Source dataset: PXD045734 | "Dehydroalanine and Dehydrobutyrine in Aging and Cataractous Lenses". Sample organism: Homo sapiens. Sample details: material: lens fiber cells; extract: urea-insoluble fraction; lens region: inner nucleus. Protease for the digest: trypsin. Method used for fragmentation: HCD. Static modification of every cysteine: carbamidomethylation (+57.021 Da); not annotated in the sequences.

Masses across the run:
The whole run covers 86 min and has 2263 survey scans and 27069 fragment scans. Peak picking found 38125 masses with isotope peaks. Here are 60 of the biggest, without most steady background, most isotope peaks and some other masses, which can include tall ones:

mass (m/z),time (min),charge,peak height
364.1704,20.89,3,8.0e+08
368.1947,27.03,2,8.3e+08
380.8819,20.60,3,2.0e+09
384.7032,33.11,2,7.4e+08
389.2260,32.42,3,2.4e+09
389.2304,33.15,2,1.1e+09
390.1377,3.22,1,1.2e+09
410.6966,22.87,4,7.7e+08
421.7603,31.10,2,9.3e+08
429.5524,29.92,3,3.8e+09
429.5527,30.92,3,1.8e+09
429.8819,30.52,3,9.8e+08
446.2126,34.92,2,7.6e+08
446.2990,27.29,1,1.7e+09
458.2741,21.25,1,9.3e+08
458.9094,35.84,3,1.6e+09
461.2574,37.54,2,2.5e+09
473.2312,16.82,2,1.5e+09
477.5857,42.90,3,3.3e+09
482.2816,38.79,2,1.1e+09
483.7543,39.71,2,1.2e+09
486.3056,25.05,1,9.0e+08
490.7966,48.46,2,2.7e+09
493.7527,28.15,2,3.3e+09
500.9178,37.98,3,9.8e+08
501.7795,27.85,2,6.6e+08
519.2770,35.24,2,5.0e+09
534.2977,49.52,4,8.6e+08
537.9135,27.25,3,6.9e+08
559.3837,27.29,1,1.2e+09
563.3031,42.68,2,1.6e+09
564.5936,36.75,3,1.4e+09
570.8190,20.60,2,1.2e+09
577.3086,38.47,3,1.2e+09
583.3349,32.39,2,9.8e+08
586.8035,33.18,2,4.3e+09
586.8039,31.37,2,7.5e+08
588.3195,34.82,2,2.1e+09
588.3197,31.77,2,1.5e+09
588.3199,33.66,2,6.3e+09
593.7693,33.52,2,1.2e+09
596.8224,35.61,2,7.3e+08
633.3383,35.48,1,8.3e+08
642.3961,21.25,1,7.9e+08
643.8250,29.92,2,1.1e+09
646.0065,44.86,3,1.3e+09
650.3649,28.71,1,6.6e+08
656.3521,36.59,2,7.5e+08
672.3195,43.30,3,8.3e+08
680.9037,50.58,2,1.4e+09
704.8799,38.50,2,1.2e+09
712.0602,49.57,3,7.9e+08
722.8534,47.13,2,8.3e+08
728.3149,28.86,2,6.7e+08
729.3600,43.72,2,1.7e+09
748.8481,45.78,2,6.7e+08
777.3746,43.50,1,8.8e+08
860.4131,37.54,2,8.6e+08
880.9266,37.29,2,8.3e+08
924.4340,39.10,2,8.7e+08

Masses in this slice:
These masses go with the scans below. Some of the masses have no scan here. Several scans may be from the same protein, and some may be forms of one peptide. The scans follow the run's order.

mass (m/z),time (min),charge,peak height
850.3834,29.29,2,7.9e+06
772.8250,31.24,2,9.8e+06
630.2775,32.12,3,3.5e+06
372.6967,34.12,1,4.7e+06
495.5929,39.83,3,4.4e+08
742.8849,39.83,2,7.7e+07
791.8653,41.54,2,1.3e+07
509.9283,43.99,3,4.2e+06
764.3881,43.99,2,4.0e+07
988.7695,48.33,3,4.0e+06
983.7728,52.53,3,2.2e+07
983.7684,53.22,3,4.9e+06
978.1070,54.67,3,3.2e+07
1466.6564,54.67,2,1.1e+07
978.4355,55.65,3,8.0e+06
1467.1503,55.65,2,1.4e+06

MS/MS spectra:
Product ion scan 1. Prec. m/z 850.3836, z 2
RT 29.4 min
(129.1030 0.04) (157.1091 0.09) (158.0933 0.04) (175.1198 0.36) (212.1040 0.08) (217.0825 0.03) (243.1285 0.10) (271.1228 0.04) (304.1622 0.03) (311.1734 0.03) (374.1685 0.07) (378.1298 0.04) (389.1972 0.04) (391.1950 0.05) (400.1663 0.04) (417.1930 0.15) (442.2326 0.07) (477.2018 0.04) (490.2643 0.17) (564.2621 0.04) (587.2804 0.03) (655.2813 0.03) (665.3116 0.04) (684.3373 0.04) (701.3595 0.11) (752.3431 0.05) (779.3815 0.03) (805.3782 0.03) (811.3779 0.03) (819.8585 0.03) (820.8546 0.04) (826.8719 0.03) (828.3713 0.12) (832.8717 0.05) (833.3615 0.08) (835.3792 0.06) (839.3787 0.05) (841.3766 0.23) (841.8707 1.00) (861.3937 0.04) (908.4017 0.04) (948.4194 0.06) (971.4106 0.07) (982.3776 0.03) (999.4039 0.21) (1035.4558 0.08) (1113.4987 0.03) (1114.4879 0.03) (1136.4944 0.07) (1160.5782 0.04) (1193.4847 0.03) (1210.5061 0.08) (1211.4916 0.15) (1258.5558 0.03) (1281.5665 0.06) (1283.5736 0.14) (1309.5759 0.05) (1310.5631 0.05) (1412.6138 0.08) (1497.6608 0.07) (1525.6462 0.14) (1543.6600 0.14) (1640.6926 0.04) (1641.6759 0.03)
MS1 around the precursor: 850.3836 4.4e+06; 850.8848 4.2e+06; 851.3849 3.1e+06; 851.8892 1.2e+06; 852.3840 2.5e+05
Top hit: RMEFTSSCPNVSER
How sure: 0.99
From: Beta-crystallin A3 (CRYBA1, P05813)
Interpreted peaks: [(157.1091, "y1-18"), (158.0933, "y1-17"), (175.1198, "y1"), (212.1040, "int(PN)"), (217.0825, "int(SE)"), (271.1228, "b2-17"), (304.1622, "y2"), (311.1734, "int(PNV)"), (374.1685, "y3-17"), (389.1972, "a3"), (391.1950, "y3"), (400.1663, "b3-17"), (417.1930, "b3"), (490.2643, "y4"), (564.2621, "b4"), (587.2804, "y5-17"), (655.2813, "b11^2"), (665.3116, "b5"), (684.3373, "y6-17"), (701.3595, "y6"), (752.3431, "b6"), (811.3779, "a7"), (839.3787, "b7"), (841.3766, "parent-18^2"), (841.8707, "parent-17^2"), (861.3937, "y7"), (948.4194, "y8"), (971.4106, "a8"), (982.3776, "b8-17"), (999.4039, "b8"), (1035.4558, "y9"), (1136.4944, "y10"), (1193.4847, "b10-17"), (1210.5061, "b10"), (1283.5736, "y11"), (1309.5759, "b11"), (1412.6138, "y12"), (1497.6608, "a13"), (1525.6462, "b13"), (1543.6600, "y13")]

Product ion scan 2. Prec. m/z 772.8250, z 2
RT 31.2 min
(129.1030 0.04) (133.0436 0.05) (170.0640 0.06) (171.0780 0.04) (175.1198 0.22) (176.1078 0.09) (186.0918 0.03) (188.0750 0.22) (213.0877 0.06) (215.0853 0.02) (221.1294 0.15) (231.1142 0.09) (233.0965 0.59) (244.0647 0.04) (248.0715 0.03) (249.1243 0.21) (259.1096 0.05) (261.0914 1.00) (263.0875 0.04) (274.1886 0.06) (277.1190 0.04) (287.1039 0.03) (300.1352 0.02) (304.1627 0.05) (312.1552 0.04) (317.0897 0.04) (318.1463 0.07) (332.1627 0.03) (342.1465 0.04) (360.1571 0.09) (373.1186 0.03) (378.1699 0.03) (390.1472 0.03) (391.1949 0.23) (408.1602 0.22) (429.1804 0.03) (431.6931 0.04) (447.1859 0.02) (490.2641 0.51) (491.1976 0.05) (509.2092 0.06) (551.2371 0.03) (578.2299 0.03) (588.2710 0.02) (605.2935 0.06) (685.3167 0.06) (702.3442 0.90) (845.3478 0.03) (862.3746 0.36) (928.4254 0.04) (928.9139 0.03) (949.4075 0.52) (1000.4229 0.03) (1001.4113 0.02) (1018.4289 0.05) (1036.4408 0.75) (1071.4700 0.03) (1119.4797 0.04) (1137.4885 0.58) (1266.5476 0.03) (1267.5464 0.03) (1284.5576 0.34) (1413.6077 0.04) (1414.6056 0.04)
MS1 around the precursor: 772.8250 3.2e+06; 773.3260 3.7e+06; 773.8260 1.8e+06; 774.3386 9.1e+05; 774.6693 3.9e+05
Relative to scan 1, this peptide measures about 155.12 Da lighter. The peaks in common include that scan's y1, y2, y3 and y4.
Top hit: MEFTSSCPN(+0.98)VSER
How sure: 0.99
From: Beta-crystallin A3 (CRYBA1, P05813)
Interpreted peaks: [(133.0436, "imm. C(cam)"), (175.1198, "y1"), (213.0877, "int(PN(+0.98))"), (221.1294, "int(FT-28)"), (231.1142, "int(FT-18)"), (233.0965, "a2"), (248.0715, "int(SC)"), (249.1243, "int(FT)"), (259.1096, "int(EF-18)"), (261.0914, "b2"), (277.1190, "int(EF)"), (304.1627, "y2"), (312.1552, "int(PN(+0.98)V)"), (360.1571, "int(EFT-18)"), (373.1186, "int(CPN(+0.98))"), (378.1699, "int(EFT)"), (390.1472, "b3-18"), (391.1949, "y3"), (408.1602, "b3"), (431.6931, "y7^2"), (490.2641, "y4"), (491.1976, "b4-18"), (509.2092, "b4"), (578.2299, "b5-18"), (605.2935, "y5"), (685.3167, "y6-17"), (702.3442, "y6"), (845.3478, "y7-17"), (862.3746, "y7"), (949.4075, "y8"), (1018.4289, "y9-18"), (1036.4408, "y9"), (1119.4797, "y10-18"), (1137.4885, "y10"), (1266.5476, "y11-18"), (1267.5464, "y11-18 M+1"), (1284.5576, "y11"), (1413.6077, "y12"), (1414.6056, "y12 M+1")]

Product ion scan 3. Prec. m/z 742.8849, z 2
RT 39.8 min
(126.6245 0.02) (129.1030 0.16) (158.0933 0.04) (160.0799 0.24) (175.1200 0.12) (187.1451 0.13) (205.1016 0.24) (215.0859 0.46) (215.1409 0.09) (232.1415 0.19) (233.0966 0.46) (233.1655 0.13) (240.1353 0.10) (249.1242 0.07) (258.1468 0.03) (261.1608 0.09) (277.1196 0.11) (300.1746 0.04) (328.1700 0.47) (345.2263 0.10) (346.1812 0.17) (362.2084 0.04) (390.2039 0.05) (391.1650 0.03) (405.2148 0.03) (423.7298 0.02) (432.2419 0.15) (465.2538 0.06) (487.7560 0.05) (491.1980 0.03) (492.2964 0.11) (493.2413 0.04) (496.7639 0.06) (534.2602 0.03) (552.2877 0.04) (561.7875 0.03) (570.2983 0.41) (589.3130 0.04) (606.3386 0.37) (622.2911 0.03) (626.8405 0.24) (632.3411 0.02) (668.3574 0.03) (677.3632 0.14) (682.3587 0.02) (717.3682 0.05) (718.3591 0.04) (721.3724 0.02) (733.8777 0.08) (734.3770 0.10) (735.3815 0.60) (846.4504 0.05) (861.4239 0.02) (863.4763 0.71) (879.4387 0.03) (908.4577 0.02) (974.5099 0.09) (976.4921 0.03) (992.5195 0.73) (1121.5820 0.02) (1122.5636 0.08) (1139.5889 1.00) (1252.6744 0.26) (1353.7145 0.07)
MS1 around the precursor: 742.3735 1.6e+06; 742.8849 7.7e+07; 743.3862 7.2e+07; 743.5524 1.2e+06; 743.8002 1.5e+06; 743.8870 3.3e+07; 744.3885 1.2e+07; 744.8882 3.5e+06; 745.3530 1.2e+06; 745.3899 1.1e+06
Top hit: MTIFEKENFIGR
How sure: 0.99
From: Beta-crystallin A3 (CRYBA1, P05813)
Interpreted peaks: [(158.0933, "y1-17"), (175.1200, "y1"), (187.1451, "int(TI-28)"), (205.1016, "a2"), (215.0859, "b2-18"), (215.1409, "int(TI)"), (232.1415, "y2"), (233.0966, "b2"), (233.1655, "int(IF-28)"), (240.1353, "int(EK-18)"), (249.1242, "int(FE-28)"), (258.1468, "int(EK)"), (261.1608, "int(IF)"), (277.1196, "int(FE)"), (328.1700, "b3-18"), (345.2263, "y3"), (346.1812, "b3"), (362.2084, "int(TIF)"), (390.2039, "int(IFE)"), (391.1650, "int(ENF)"), (405.2148, "int(FEK)"), (423.7298, "y7-17^2"), (432.2419, "y7^2"), (487.7560, "y8-18^2"), (492.2964, "y4"), (496.7639, "y8^2"), (534.2602, "int(FEKE)"), (561.7875, "y9-17^2"), (570.2983, "y9^2"), (589.3130, "y5-17"), (606.3386, "y5"), (622.2911, "b5"), (626.8405, "y10^2"), (668.3574, "y11-18^2"), (677.3632, "y11^2"), (717.3682, "y6-18"), (718.3591, "y6-17"), (733.8777, "parent-18^2"), (734.3770, "parent-17^2"), (735.3815, "y6"), (846.4504, "y7-17"), (861.4239, "b7-18"), (863.4763, "y7"), (879.4387, "b7"), (974.5099, "y8-18"), (992.5195, "y8"), (1121.5820, "y9-18"), (1122.5636, "y9-17"), (1139.5889, "y9"), (1252.6744, "y10"), (1353.7145, "y11")]

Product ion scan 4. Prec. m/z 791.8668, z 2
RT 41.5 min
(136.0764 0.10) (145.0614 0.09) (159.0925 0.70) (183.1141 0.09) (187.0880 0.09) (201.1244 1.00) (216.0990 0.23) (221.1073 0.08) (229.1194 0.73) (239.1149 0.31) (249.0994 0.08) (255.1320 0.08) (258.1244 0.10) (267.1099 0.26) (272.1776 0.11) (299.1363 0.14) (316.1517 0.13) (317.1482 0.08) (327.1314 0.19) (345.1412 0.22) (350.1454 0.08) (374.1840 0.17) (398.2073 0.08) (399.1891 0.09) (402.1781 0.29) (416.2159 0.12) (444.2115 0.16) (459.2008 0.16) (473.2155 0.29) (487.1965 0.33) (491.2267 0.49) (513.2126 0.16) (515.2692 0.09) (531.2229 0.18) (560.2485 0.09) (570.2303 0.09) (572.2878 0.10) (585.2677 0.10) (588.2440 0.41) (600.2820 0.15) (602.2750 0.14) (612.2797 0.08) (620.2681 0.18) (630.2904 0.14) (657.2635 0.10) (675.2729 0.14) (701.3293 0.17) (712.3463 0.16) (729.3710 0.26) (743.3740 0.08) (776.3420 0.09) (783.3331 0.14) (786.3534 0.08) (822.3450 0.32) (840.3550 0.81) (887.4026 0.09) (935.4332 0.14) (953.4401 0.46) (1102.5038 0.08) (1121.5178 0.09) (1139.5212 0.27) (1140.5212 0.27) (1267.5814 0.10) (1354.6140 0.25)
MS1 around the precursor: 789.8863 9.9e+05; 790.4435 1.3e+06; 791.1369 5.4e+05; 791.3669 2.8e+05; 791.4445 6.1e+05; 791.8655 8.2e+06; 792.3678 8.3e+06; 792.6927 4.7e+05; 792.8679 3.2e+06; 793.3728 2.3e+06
Top hit: VESGAWIGYEHTSF
How sure: 0.99
From: Beta-crystallin A3 (CRYBA1, P05813)
Interpreted peaks: [(136.0764, "imm. Y"), (145.0614, "int(SG)"), (159.0925, "imm. W"), (201.1244, "a2"), (216.0990, "int(SGA)"), (229.1194, "b2"), (239.1149, "int(HT)"), (249.0994, "int(EH-18)"), (258.1244, "int(AW)"), (267.1099, "int(EH)"), (316.1517, "b3"), (345.1412, "int(ESGA)"), (402.1781, "int(SGAW)"), (416.2159, "a5"), (444.2115, "b5"), (473.2155, "y4-18"), (487.1965, "int(GYEH)"), (491.2267, "y4"), (531.2229, "int(YEHT)"), (612.2797, "b6-18"), (620.2681, "y5"), (630.2904, "b6"), (743.3740, "b7"), (783.3331, "y6"), (822.3450, "y7-18"), (840.3550, "y7"), (935.4332, "y8-18"), (953.4401, "y8"), (1121.5178, "y9-18"), (1139.5212, "y9"), (1140.5212, "y9 M+1"), (1267.5814, "y11"), (1354.6140, "y12")]

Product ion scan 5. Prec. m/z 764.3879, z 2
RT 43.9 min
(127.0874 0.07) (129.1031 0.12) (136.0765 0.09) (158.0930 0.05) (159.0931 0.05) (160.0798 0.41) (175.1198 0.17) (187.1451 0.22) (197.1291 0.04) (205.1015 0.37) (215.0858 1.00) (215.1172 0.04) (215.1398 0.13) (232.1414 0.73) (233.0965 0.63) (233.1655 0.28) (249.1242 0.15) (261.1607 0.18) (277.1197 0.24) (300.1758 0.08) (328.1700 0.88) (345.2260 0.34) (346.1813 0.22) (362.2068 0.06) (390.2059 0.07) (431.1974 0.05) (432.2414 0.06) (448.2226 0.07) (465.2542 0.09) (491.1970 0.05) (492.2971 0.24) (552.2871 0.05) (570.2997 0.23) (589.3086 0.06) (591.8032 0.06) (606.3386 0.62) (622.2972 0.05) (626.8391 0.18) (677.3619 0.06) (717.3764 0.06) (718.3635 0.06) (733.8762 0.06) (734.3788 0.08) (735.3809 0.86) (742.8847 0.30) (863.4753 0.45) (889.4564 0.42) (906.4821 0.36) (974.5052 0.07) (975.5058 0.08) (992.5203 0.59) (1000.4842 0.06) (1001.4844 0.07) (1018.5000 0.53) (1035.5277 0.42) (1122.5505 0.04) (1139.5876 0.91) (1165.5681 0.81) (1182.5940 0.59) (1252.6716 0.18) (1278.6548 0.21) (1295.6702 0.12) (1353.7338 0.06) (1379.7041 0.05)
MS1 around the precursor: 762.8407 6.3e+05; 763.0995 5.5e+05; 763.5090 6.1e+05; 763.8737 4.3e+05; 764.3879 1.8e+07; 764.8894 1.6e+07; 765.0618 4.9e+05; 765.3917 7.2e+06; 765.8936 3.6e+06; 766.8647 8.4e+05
Against scan 3, the neutral mass is about 43.01 Da heavier. Shared peaks include scan 3's b3, b5, y1, y2, y3, y4, y5 and y6. Moved by the same mass, divided by the ion's charge: that scan's y7 to 906.4821, y8 to 1035.5277, y9 to 1182.5940, y9^2 to 591.8032, y10 to 1295.6702.
Top hit: MTIFEK(+43.01)ENFIGR
How sure: 0.90
From: Beta-crystallin A3 (CRYBA1, P05813)
Interpreted peaks: [(158.0930, "y1-17"), (175.1198, "y1"), (187.1451, "int(TI-28)"), (197.1291, "int(TI-18)"), (205.1015, "a2"), (215.0858, "b2-18"), (215.1172, "y2-17"), (215.1398, "int(TI)"), (232.1414, "y2"), (233.0965, "b2"), (233.1655, "int(IF-28)"), (249.1242, "int(FE-28)"), (261.1607, "int(IF)"), (277.1197, "int(FE)"), (328.1700, "b3-18"), (345.2260, "y3"), (346.1813, "b3"), (362.2068, "int(TIF)"), (390.2059, "int(IFE)"), (448.2226, "int(FEK(+43.01))"), (492.2971, "y4"), (589.3086, "y5-17"), (591.8032, "y9^2"), (606.3386, "y5"), (622.2972, "b5"), (717.3764, "y6-18"), (735.3809, "y6"), (889.4564, "y7-17"), (906.4821, "y7"), (1018.5000, "y8-17"), (1035.5277, "y8"), (1165.5681, "y9-17"), (1182.5940, "y9"), (1278.6548, "y10-17"), (1295.6702, "y10"), (1379.7041, "y11-17")]

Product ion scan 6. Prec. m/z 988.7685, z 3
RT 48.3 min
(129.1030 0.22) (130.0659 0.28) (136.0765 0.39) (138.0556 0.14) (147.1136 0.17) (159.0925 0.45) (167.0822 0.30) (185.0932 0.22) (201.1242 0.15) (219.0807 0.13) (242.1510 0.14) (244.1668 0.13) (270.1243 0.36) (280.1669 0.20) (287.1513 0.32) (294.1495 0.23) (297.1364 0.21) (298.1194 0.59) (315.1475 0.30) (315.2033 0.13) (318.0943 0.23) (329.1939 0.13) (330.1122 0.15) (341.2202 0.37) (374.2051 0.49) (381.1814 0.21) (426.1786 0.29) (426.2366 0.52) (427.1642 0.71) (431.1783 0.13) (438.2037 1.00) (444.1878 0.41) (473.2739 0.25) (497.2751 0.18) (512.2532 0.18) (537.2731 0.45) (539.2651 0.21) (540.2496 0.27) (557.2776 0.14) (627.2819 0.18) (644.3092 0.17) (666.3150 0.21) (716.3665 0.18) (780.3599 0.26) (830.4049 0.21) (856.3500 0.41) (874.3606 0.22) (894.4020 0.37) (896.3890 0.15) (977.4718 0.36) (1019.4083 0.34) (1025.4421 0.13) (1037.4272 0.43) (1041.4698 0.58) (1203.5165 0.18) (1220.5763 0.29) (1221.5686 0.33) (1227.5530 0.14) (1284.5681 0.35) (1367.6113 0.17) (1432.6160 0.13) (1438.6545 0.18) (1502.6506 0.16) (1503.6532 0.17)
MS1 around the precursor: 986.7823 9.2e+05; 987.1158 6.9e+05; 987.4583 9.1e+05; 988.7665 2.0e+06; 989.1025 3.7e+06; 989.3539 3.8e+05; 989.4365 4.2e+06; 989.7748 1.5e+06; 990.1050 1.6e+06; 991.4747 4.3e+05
Top hit: QWEISDDYPSLQAM(+15.99)GWFNNEVGSM(+15.99)K
How sure: 0.99
From: Beta-crystallin A3 (CRYBA1, P05813)
Interpreted peaks: [(129.1030, "y1-18"), (136.0765, "imm. Y"), (147.1136, "y1"), (159.0925, "imm. W"), (167.0822, "int(PS-18)"), (185.0932, "int(PS)"), (201.1242, "int(IS)"), (219.0807, "int(AM(+15.99))"), (242.1510, "int(LQ)"), (287.1513, "a2"), (294.1495, "y2"), (297.1364, "b2-18"), (298.1194, "b2-17"), (315.1475, "b2"), (318.0943, "int(SDD)"), (374.2051, "y4-64"), (381.1814, "y3"), (426.1786, "b3-18"), (426.2366, "int(PSLQ)"), (427.1642, "b3-17"), (431.1783, "int(ISDD)"), (438.2037, "y4"), (444.1878, "b3"), (473.2739, "y5-64"), (497.2751, "int(PSLQA)"), (537.2731, "y5"), (539.2651, "b4-18"), (540.2496, "b4-17"), (557.2776, "b4"), (627.2819, "b5-17"), (644.3092, "b5"), (666.3150, "y6"), (780.3599, "y7"), (830.4049, "y8-64"), (856.3500, "b7-18"), (874.3606, "b7"), (894.4020, "y8"), (977.4718, "y9-64"), (1019.4083, "b8-18"), (1037.4272, "b8"), (1041.4698, "y9"), (1220.5763, "y11-64"), (1227.5530, "y10"), (1284.5681, "y11"), (1367.6113, "y12-64"), (1438.6545, "y13-64"), (1502.6506, "y13"), (1503.6532, "y13 M+1")]

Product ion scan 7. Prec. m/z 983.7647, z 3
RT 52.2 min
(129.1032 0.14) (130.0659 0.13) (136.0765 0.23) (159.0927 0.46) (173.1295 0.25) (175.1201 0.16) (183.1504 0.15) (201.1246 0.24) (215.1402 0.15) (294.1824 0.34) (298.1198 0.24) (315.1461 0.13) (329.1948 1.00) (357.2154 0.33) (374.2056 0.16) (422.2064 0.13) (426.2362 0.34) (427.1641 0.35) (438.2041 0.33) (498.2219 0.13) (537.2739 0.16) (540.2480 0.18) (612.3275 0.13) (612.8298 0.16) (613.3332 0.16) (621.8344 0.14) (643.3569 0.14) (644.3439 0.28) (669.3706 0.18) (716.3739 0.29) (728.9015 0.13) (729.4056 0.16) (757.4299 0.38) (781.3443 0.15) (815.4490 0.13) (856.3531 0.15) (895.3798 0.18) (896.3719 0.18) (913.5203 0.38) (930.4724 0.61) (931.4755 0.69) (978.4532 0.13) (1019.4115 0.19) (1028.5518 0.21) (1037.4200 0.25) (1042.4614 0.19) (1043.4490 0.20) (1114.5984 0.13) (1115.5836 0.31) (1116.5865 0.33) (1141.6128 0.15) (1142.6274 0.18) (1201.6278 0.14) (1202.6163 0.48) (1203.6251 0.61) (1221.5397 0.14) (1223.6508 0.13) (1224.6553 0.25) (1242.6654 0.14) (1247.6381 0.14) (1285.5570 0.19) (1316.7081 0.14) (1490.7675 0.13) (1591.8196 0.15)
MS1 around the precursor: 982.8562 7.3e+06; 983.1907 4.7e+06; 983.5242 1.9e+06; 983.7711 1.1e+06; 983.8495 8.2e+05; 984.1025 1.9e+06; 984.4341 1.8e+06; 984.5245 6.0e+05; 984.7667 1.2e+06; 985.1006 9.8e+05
Against scan 6, this peptide measures about 15.01 Da lighter. The peaks in common include that scan's b2, b8, y4 and y5.
Top hit: QWEISDDYPSLQAMGWFNN(+0.98)EVGSM(+15.99)K
How sure: 0.85
From: Beta-crystallin A3 (CRYBA1, P05813)
Interpreted peaks: [(129.1032, "y1-18"), (136.0765, "imm. Y"), (159.0927, "imm. W"), (298.1198, "b2-17"), (315.1461, "b2"), (374.2056, "y4-64"), (426.2362, "int(PSLQ)"), (427.1641, "b3-17"), (438.2041, "y4"), (537.2739, "y5"), (540.2480, "b4-17"), (781.3443, "y7"), (856.3531, "b7-18"), (895.3798, "y8"), (978.4532, "y9-64"), (1019.4115, "b8-18"), (1037.4200, "b8"), (1042.4614, "y9"), (1285.5570, "y11")]

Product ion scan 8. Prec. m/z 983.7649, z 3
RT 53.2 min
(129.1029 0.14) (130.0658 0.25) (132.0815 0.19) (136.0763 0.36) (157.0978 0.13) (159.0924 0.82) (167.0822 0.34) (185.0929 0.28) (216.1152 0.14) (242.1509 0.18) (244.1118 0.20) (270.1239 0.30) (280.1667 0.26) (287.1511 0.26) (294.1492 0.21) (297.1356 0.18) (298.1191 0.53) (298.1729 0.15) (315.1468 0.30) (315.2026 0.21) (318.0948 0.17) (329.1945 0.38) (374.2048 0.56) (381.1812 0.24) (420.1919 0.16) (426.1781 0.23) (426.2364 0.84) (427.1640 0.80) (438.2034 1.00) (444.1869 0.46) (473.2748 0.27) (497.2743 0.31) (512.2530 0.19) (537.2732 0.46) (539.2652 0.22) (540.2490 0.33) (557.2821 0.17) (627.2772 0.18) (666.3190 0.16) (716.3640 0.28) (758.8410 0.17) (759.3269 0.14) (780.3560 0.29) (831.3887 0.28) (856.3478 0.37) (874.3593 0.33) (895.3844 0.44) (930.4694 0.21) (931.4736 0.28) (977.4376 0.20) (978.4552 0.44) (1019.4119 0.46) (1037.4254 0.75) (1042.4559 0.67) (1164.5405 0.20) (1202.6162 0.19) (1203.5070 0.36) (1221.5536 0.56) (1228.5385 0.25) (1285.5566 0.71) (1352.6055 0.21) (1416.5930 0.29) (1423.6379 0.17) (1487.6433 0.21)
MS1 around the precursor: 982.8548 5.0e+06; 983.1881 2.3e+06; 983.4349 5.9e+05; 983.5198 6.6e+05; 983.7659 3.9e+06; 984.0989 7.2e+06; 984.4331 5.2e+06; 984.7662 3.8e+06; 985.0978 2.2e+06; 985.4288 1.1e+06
The same precursor as scan 7. A modification may sit on another residue here, which would move the fragments between the two sites. The peaks in common include scan 7's b2, b8, y4, y5, y8, y9 and y11.
Top hit: QWEISDDYPSLQAMGWFN(+0.98)NEVGSM(+15.99)K
How sure: 0.90
Could also be: QWEISDDYPSLQAMGWFNN(+0.98)EVGSM(+15.99)K - 0.05
The site of the modification is ambiguous.
From: Beta-crystallin A3 (CRYBA1, P05813)
Interpreted peaks, taking the likeliest candidate: [(129.1029, "y1-18"), (136.0763, "imm. Y"), (157.0978, "int(VG)"), (159.0924, "imm. W"), (167.0822, "int(PS-18)"), (185.0929, "int(PS)"), (242.1509, "int(LQ)"), (287.1511, "a2"), (294.1492, "y2"), (297.1356, "b2-18"), (298.1191, "b2-17"), (315.1468, "b2"), (318.0948, "int(SDD)"), (374.2048, "y4-64"), (381.1812, "y3"), (420.1919, "y4-18"), (426.1781, "b3-18"), (426.2364, "int(PSLQ)"), (427.1640, "b3-17"), (438.2034, "y4"), (444.1869, "b3"), (473.2748, "y5-64"), (497.2743, "int(PSLQA)"), (537.2732, "y5"), (539.2652, "b4-18"), (540.2490, "b4-17"), (557.2821, "b4"), (627.2772, "b5-17"), (666.3190, "y6"), (716.3640, "y7-64"), (759.3269, "b6"), (780.3560, "y7"), (831.3887, "y8-64"), (856.3478, "b7-18"), (874.3593, "b7"), (895.3844, "y8"), (978.4552, "y9-64"), (1019.4119, "b8-18"), (1037.4254, "b8"), (1042.4559, "y9"), (1164.5405, "y10-64"), (1203.5070, "b10-18"), (1221.5536, "y11-64"), (1228.5385, "y10"), (1285.5566, "y11"), (1352.6055, "y12-64"), (1416.5930, "y12"), (1423.6379, "y13-64"), (1487.6433, "y13")]

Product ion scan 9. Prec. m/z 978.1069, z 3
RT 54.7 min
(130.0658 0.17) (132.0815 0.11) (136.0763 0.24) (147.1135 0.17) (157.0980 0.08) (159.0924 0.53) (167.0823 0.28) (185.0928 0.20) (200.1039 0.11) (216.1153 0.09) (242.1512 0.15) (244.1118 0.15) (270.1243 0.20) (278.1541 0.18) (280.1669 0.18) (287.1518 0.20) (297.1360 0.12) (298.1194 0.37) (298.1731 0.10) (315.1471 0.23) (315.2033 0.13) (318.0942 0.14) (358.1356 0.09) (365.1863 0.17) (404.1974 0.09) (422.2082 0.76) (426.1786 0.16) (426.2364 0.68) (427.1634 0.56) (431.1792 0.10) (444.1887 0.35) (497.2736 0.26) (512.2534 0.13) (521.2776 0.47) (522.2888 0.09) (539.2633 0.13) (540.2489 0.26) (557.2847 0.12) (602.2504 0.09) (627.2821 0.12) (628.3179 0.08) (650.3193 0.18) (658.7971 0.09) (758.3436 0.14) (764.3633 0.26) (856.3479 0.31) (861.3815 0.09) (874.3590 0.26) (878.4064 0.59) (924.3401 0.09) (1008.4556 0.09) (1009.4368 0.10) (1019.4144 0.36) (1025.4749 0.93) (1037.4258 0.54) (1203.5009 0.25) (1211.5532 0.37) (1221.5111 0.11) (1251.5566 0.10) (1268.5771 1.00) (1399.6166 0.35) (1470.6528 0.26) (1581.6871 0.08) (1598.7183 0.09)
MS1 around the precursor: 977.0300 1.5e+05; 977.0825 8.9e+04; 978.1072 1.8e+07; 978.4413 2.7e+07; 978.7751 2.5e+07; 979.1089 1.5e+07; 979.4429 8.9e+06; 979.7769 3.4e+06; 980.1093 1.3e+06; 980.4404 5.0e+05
Compared with scan 6, the neutral mass is about 31.98 Da lighter. The peaks in common include that scan's b2, b3, b7, b8 and y1. Moved by the same mass: that scan's y13 to 1470.6528.
Top hit: QWEISDDYPSLQAMGWFNNEVGSMK
How sure: 0.99
From: Beta-crystallin A3 (CRYBA1, P05813)
Interpreted peaks: [(136.0763, "imm. Y"), (147.1135, "y1"), (157.0980, "int(VG)"), (159.0924, "imm. W"), (167.0823, "int(PS-18)"), (185.0928, "int(PS)"), (200.1039, "int(QA)"), (242.1512, "int(LQ)"), (278.1541, "y2"), (287.1518, "a2"), (297.1360, "b2-18"), (298.1194, "b2-17"), (315.1471, "b2"), (318.0942, "int(SDD)"), (358.1356, "int(NNE)"), (365.1863, "y3"), (404.1974, "y4-18"), (422.2082, "y4"), (426.1786, "b3-18"), (426.2364, "int(PSLQ)"), (427.1634, "b3-17"), (431.1792, "int(ISDD)"), (444.1887, "b3"), (497.2736, "int(PSLQA)"), (521.2776, "y5"), (539.2633, "b4-18"), (540.2489, "b4-17"), (627.2821, "b5-17"), (628.3179, "int(PSLQAM)"), (650.3193, "y6"), (764.3633, "y7"), (856.3479, "b7-18"), (861.3815, "y8-17"), (874.3590, "b7"), (878.4064, "y8"), (1008.4556, "y9-17"), (1019.4144, "b8-18"), (1025.4749, "y9"), (1037.4258, "b8"), (1203.5009, "b10-18"), (1211.5532, "y10"), (1221.5111, "b10"), (1251.5566, "y11-17"), (1268.5771, "y11"), (1399.6166, "y12"), (1470.6528, "y13"), (1581.6871, "y14-17"), (1598.7183, "y14")]

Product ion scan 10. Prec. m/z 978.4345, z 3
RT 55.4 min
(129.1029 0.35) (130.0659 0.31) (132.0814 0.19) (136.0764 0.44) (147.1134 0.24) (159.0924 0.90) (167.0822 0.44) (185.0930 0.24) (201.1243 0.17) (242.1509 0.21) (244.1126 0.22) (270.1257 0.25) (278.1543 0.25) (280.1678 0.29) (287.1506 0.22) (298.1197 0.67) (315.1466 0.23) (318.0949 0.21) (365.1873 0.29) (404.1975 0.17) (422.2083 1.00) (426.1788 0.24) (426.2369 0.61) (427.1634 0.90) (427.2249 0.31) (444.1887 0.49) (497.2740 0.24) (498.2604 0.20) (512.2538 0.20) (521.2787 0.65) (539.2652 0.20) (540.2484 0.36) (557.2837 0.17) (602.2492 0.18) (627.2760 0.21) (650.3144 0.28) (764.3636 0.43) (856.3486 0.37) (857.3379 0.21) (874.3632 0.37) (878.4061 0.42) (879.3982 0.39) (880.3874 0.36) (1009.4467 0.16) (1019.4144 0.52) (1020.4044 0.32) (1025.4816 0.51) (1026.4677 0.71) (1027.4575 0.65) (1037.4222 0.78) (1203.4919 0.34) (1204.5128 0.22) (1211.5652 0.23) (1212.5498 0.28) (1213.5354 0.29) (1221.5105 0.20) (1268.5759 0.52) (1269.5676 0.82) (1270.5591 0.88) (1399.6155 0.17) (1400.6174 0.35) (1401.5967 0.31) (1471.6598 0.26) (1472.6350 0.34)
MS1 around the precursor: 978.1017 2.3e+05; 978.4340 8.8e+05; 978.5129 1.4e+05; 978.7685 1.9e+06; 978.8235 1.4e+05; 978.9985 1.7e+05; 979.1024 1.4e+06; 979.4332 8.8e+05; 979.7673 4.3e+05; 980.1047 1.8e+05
Against scan 9, this peptide measures about 0.98 Da heavier. Shared peaks include that scan's b10, y1, y2, y3, y4, y5, y6 and y7. Moved by the same mass: scan 9's y8 to 879.3982, y9 to 1026.4677, y10 to 1212.5498, y11 to 1269.5676, y12 to 1400.6174.
Top hit: QWEISDDYPSLQAMGWFN(+0.98)NEVGSMK
How sure: 0.50
Could also be: QWEISDDYPSLQ(+0.98)AMGWFNNEVGSMK - 0.30
The site of the modification is ambiguous.
From: Beta-crystallin A3 (CRYBA1, P05813)
Interpreted peaks, taking the likeliest candidate: [(129.1029, "y1-18"), (136.0764, "imm. Y"), (147.1134, "y1"), (159.0924, "imm. W"), (167.0822, "int(PS-18)"), (185.0930, "int(PS)"), (201.1243, "int(IS)"), (242.1509, "int(LQ)"), (278.1543, "y2"), (287.1506, "a2"), (298.1197, "b2-17"), (315.1466, "b2"), (318.0949, "int(SDD)"), (365.1873, "y3"), (404.1975, "y4-18"), (422.2083, "y4"), (426.1788, "b3-18"), (426.2369, "int(PSLQ)"), (427.1634, "b3-17"), (444.1887, "b3"), (497.2740, "int(PSLQA)"), (521.2787, "y5"), (539.2652, "b4-18"), (540.2484, "b4-17"), (627.2760, "b5-17"), (650.3144, "y6"), (764.3636, "y7"), (856.3486, "b7-18"), (857.3379, "b7-17"), (874.3632, "b7"), (879.3982, "y8"), (1009.4467, "y9-17"), (1019.4144, "b8-18"), (1020.4044, "b8-17"), (1026.4677, "y9"), (1037.4222, "b8"), (1203.4919, "b10-18"), (1212.5498, "y10"), (1221.5105, "b10"), (1269.5676, "y11"), (1400.6174, "y12"), (1471.6598, "y13")]

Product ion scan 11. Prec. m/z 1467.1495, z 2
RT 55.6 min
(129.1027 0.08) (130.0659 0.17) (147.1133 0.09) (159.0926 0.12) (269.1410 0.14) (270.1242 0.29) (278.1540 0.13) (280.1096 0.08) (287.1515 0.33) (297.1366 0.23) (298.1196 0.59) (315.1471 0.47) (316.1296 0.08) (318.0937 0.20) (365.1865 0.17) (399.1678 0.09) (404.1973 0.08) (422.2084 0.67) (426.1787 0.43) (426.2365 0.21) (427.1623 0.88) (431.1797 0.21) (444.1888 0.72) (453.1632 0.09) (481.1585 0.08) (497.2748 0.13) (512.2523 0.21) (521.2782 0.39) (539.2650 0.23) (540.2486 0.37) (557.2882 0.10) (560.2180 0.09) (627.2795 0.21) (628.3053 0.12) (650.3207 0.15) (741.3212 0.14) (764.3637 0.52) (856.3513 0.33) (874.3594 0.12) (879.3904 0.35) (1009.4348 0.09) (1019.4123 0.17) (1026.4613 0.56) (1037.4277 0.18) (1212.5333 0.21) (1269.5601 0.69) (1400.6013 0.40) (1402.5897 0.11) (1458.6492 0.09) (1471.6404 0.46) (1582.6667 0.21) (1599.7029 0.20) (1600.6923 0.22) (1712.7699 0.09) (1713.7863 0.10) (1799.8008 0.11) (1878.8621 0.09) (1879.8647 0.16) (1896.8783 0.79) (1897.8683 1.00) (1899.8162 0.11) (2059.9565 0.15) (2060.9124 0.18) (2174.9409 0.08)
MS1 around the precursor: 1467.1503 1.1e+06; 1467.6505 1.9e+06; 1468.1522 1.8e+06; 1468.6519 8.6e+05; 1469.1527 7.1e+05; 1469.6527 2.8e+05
Compared with scan 9, the neutral mass is about 0.99 Da heavier. Recurring here: that scan's b8, y1, y2, y3, y4, y5, y6 and y7. Shifted by that mass: scan 9's y8 to 879.3904, y9 to 1026.4613, y10 to 1212.5333, y11 to 1269.5601, y12 to 1400.6013.
Top hit: QWEISDDYPSLQAMGWFN(+0.98)NEVGSMK
How sure: 0.95
From: Beta-crystallin A3 (CRYBA1, P05813)
Interpreted peaks: [(129.1027, "y1-18"), (147.1133, "y1"), (159.0926, "imm. W"), (278.1540, "y2"), (287.1515, "a2"), (297.1366, "b2-18"), (298.1196, "b2-17"), (315.1471, "b2"), (316.1296, "int(WE)"), (318.0937, "int(SDD)"), (365.1865, "y3"), (404.1973, "y4-18"), (422.2084, "y4"), (426.1787, "b3-18"), (426.2365, "int(PSLQ)"), (427.1623, "b3-17"), (431.1797, "int(ISDD)"), (444.1888, "b3"), (481.1585, "int(SDDY)"), (497.2748, "int(PSLQA)"), (521.2782, "y5"), (539.2650, "b4-18"), (540.2486, "b4-17"), (627.2795, "b5-17"), (650.3207, "y6"), (741.3212, "b6-18"), (764.3637, "y7"), (856.3513, "b7-18"), (874.3594, "b7"), (879.3904, "y8"), (1009.4348, "y9-17"), (1019.4123, "b8-18"), (1026.4613, "y9"), (1037.4277, "b8"), (1212.5333, "y10"), (1269.5601, "y11"), (1400.6013, "y12"), (1471.6404, "y13"), (1582.6667, "y14-17"), (1599.7029, "y14"), (1712.7699, "y15"), (1713.7863, "y15 M+1"), (1799.8008, "y16"), (1878.8621, "y17-18"), (1879.8647, "y17-18 M+1"), (1896.8783, "y17"), (1897.8683, "y17 M+1"), (2174.9409, "y19")]

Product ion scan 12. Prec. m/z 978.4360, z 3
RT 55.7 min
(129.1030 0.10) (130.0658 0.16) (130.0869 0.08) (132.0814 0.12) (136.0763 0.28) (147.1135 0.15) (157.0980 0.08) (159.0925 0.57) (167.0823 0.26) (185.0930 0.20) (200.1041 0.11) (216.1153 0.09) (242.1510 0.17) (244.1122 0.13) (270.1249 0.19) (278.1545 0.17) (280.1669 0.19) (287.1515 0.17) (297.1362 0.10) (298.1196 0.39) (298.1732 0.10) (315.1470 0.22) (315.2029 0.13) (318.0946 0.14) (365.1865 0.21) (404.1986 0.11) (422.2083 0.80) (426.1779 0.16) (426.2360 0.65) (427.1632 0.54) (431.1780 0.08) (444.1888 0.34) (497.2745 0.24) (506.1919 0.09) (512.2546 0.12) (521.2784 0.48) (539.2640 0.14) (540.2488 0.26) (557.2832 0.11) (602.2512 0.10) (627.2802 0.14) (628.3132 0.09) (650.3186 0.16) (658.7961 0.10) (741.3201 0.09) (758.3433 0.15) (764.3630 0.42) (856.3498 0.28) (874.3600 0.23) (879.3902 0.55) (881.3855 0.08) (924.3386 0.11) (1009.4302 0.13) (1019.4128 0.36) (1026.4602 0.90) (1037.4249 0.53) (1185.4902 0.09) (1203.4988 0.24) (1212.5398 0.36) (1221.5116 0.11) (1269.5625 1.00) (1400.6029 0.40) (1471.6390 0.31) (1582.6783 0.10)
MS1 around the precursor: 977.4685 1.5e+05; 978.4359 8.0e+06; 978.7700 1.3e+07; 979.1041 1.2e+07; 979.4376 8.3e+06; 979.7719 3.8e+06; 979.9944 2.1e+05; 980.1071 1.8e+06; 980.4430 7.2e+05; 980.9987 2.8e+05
The same neutral mass as scan 11, in a different charge state and at about the same time. The peaks in common include scan 11's y6, y7, y8, y9, y10, y11, y12 and y13.
Top hit: QWEISDDYPSLQAMGWFN(+0.98)NEVGSMK
How sure: 0.95
Could also be: QWEISDDYPSLQAMGWFNN(+0.98)EVGSMK - 0.05
The site of the modification is ambiguous.
From: Beta-crystallin A3 (CRYBA1, P05813)
Interpreted peaks, taking the likeliest candidate: [(129.1030, "y1-18"), (130.0869, "y1-17"), (136.0763, "imm. Y"), (147.1135, "y1"), (157.0980, "int(VG)"), (159.0925, "imm. W"), (167.0823, "int(PS-18)"), (185.0930, "int(PS)"), (200.1041, "int(QA)"), (242.1510, "int(LQ)"), (278.1545, "y2"), (287.1515, "a2"), (297.1362, "b2-18"), (298.1196, "b2-17"), (315.1470, "b2"), (318.0946, "int(SDD)"), (365.1865, "y3"), (404.1986, "y4-18"), (422.2083, "y4"), (426.1779, "b3-18"), (426.2360, "int(PSLQ)"), (427.1632, "b3-17"), (431.1780, "int(ISDD)"), (444.1888, "b3"), (497.2745, "int(PSLQA)"), (506.1919, "int(FN(+0.98)NE)"), (521.2784, "y5"), (539.2640, "b4-18"), (540.2488, "b4-17"), (627.2802, "b5-17"), (628.3132, "int(PSLQAM)"), (650.3186, "y6"), (741.3201, "b6-18"), (764.3630, "y7"), (856.3498, "b7-18"), (874.3600, "b7"), (879.3902, "y8"), (1009.4302, "y9-17"), (1019.4128, "b8-18"), (1026.4602, "y9"), (1037.4249, "b8"), (1203.4988, "b10-18"), (1212.5398, "y10"), (1221.5116, "b10"), (1269.5625, "y11"), (1400.6029, "y12"), (1471.6390, "y13"), (1582.6783, "y14-17")]

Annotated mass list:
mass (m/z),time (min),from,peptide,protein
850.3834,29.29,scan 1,RMEFTSSCPNVSER,CRYBA1
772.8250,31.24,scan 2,MEFTSSCPN(+0.98)VSER,CRYBA1
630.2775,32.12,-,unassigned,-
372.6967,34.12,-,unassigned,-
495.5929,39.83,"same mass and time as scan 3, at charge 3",MTIFEKENFIGR,CRYBA1
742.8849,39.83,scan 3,MTIFEKENFIGR,CRYBA1
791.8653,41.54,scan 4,VESGAWIGYEHTSF,CRYBA1
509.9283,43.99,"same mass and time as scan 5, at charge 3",MTIFEK(+43.01)ENFIGR,CRYBA1
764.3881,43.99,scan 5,MTIFEK(+43.01)ENFIGR,CRYBA1
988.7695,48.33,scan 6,QWEISDDYPSLQAM(+15.99)GWFNNEVGSM(+15.99)K,CRYBA1
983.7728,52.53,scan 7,QWEISDDYPSLQAMGWFNN(+0.98)EVGSM(+15.99)K,CRYBA1
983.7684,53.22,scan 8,QWEISDDYPSLQAMGWFN(+0.98)NEVGSM(+15.99)K (site uncertain),CRYBA1
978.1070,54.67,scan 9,QWEISDDYPSLQAMGWFNNEVGSMK,CRYBA1
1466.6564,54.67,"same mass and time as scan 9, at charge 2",QWEISDDYPSLQAMGWFNNEVGSMK,CRYBA1
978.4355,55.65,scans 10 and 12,QWEISDDYPSLQAMGWFN(+0.98)NEVGSMK (site uncertain),CRYBA1
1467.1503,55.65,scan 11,QWEISDDYPSLQAMGWFN(+0.98)NEVGSMK,CRYBA1

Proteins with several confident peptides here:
- Scans 1, 2, 3, 4, 5, 6, 7, 8, 9, 10, 11 and 12: 5 peptides of Beta-crystallin A3 (CRYBA1, P05813). These scans cover residues 45-58, 68-81 and 126-162 of its 215 residues.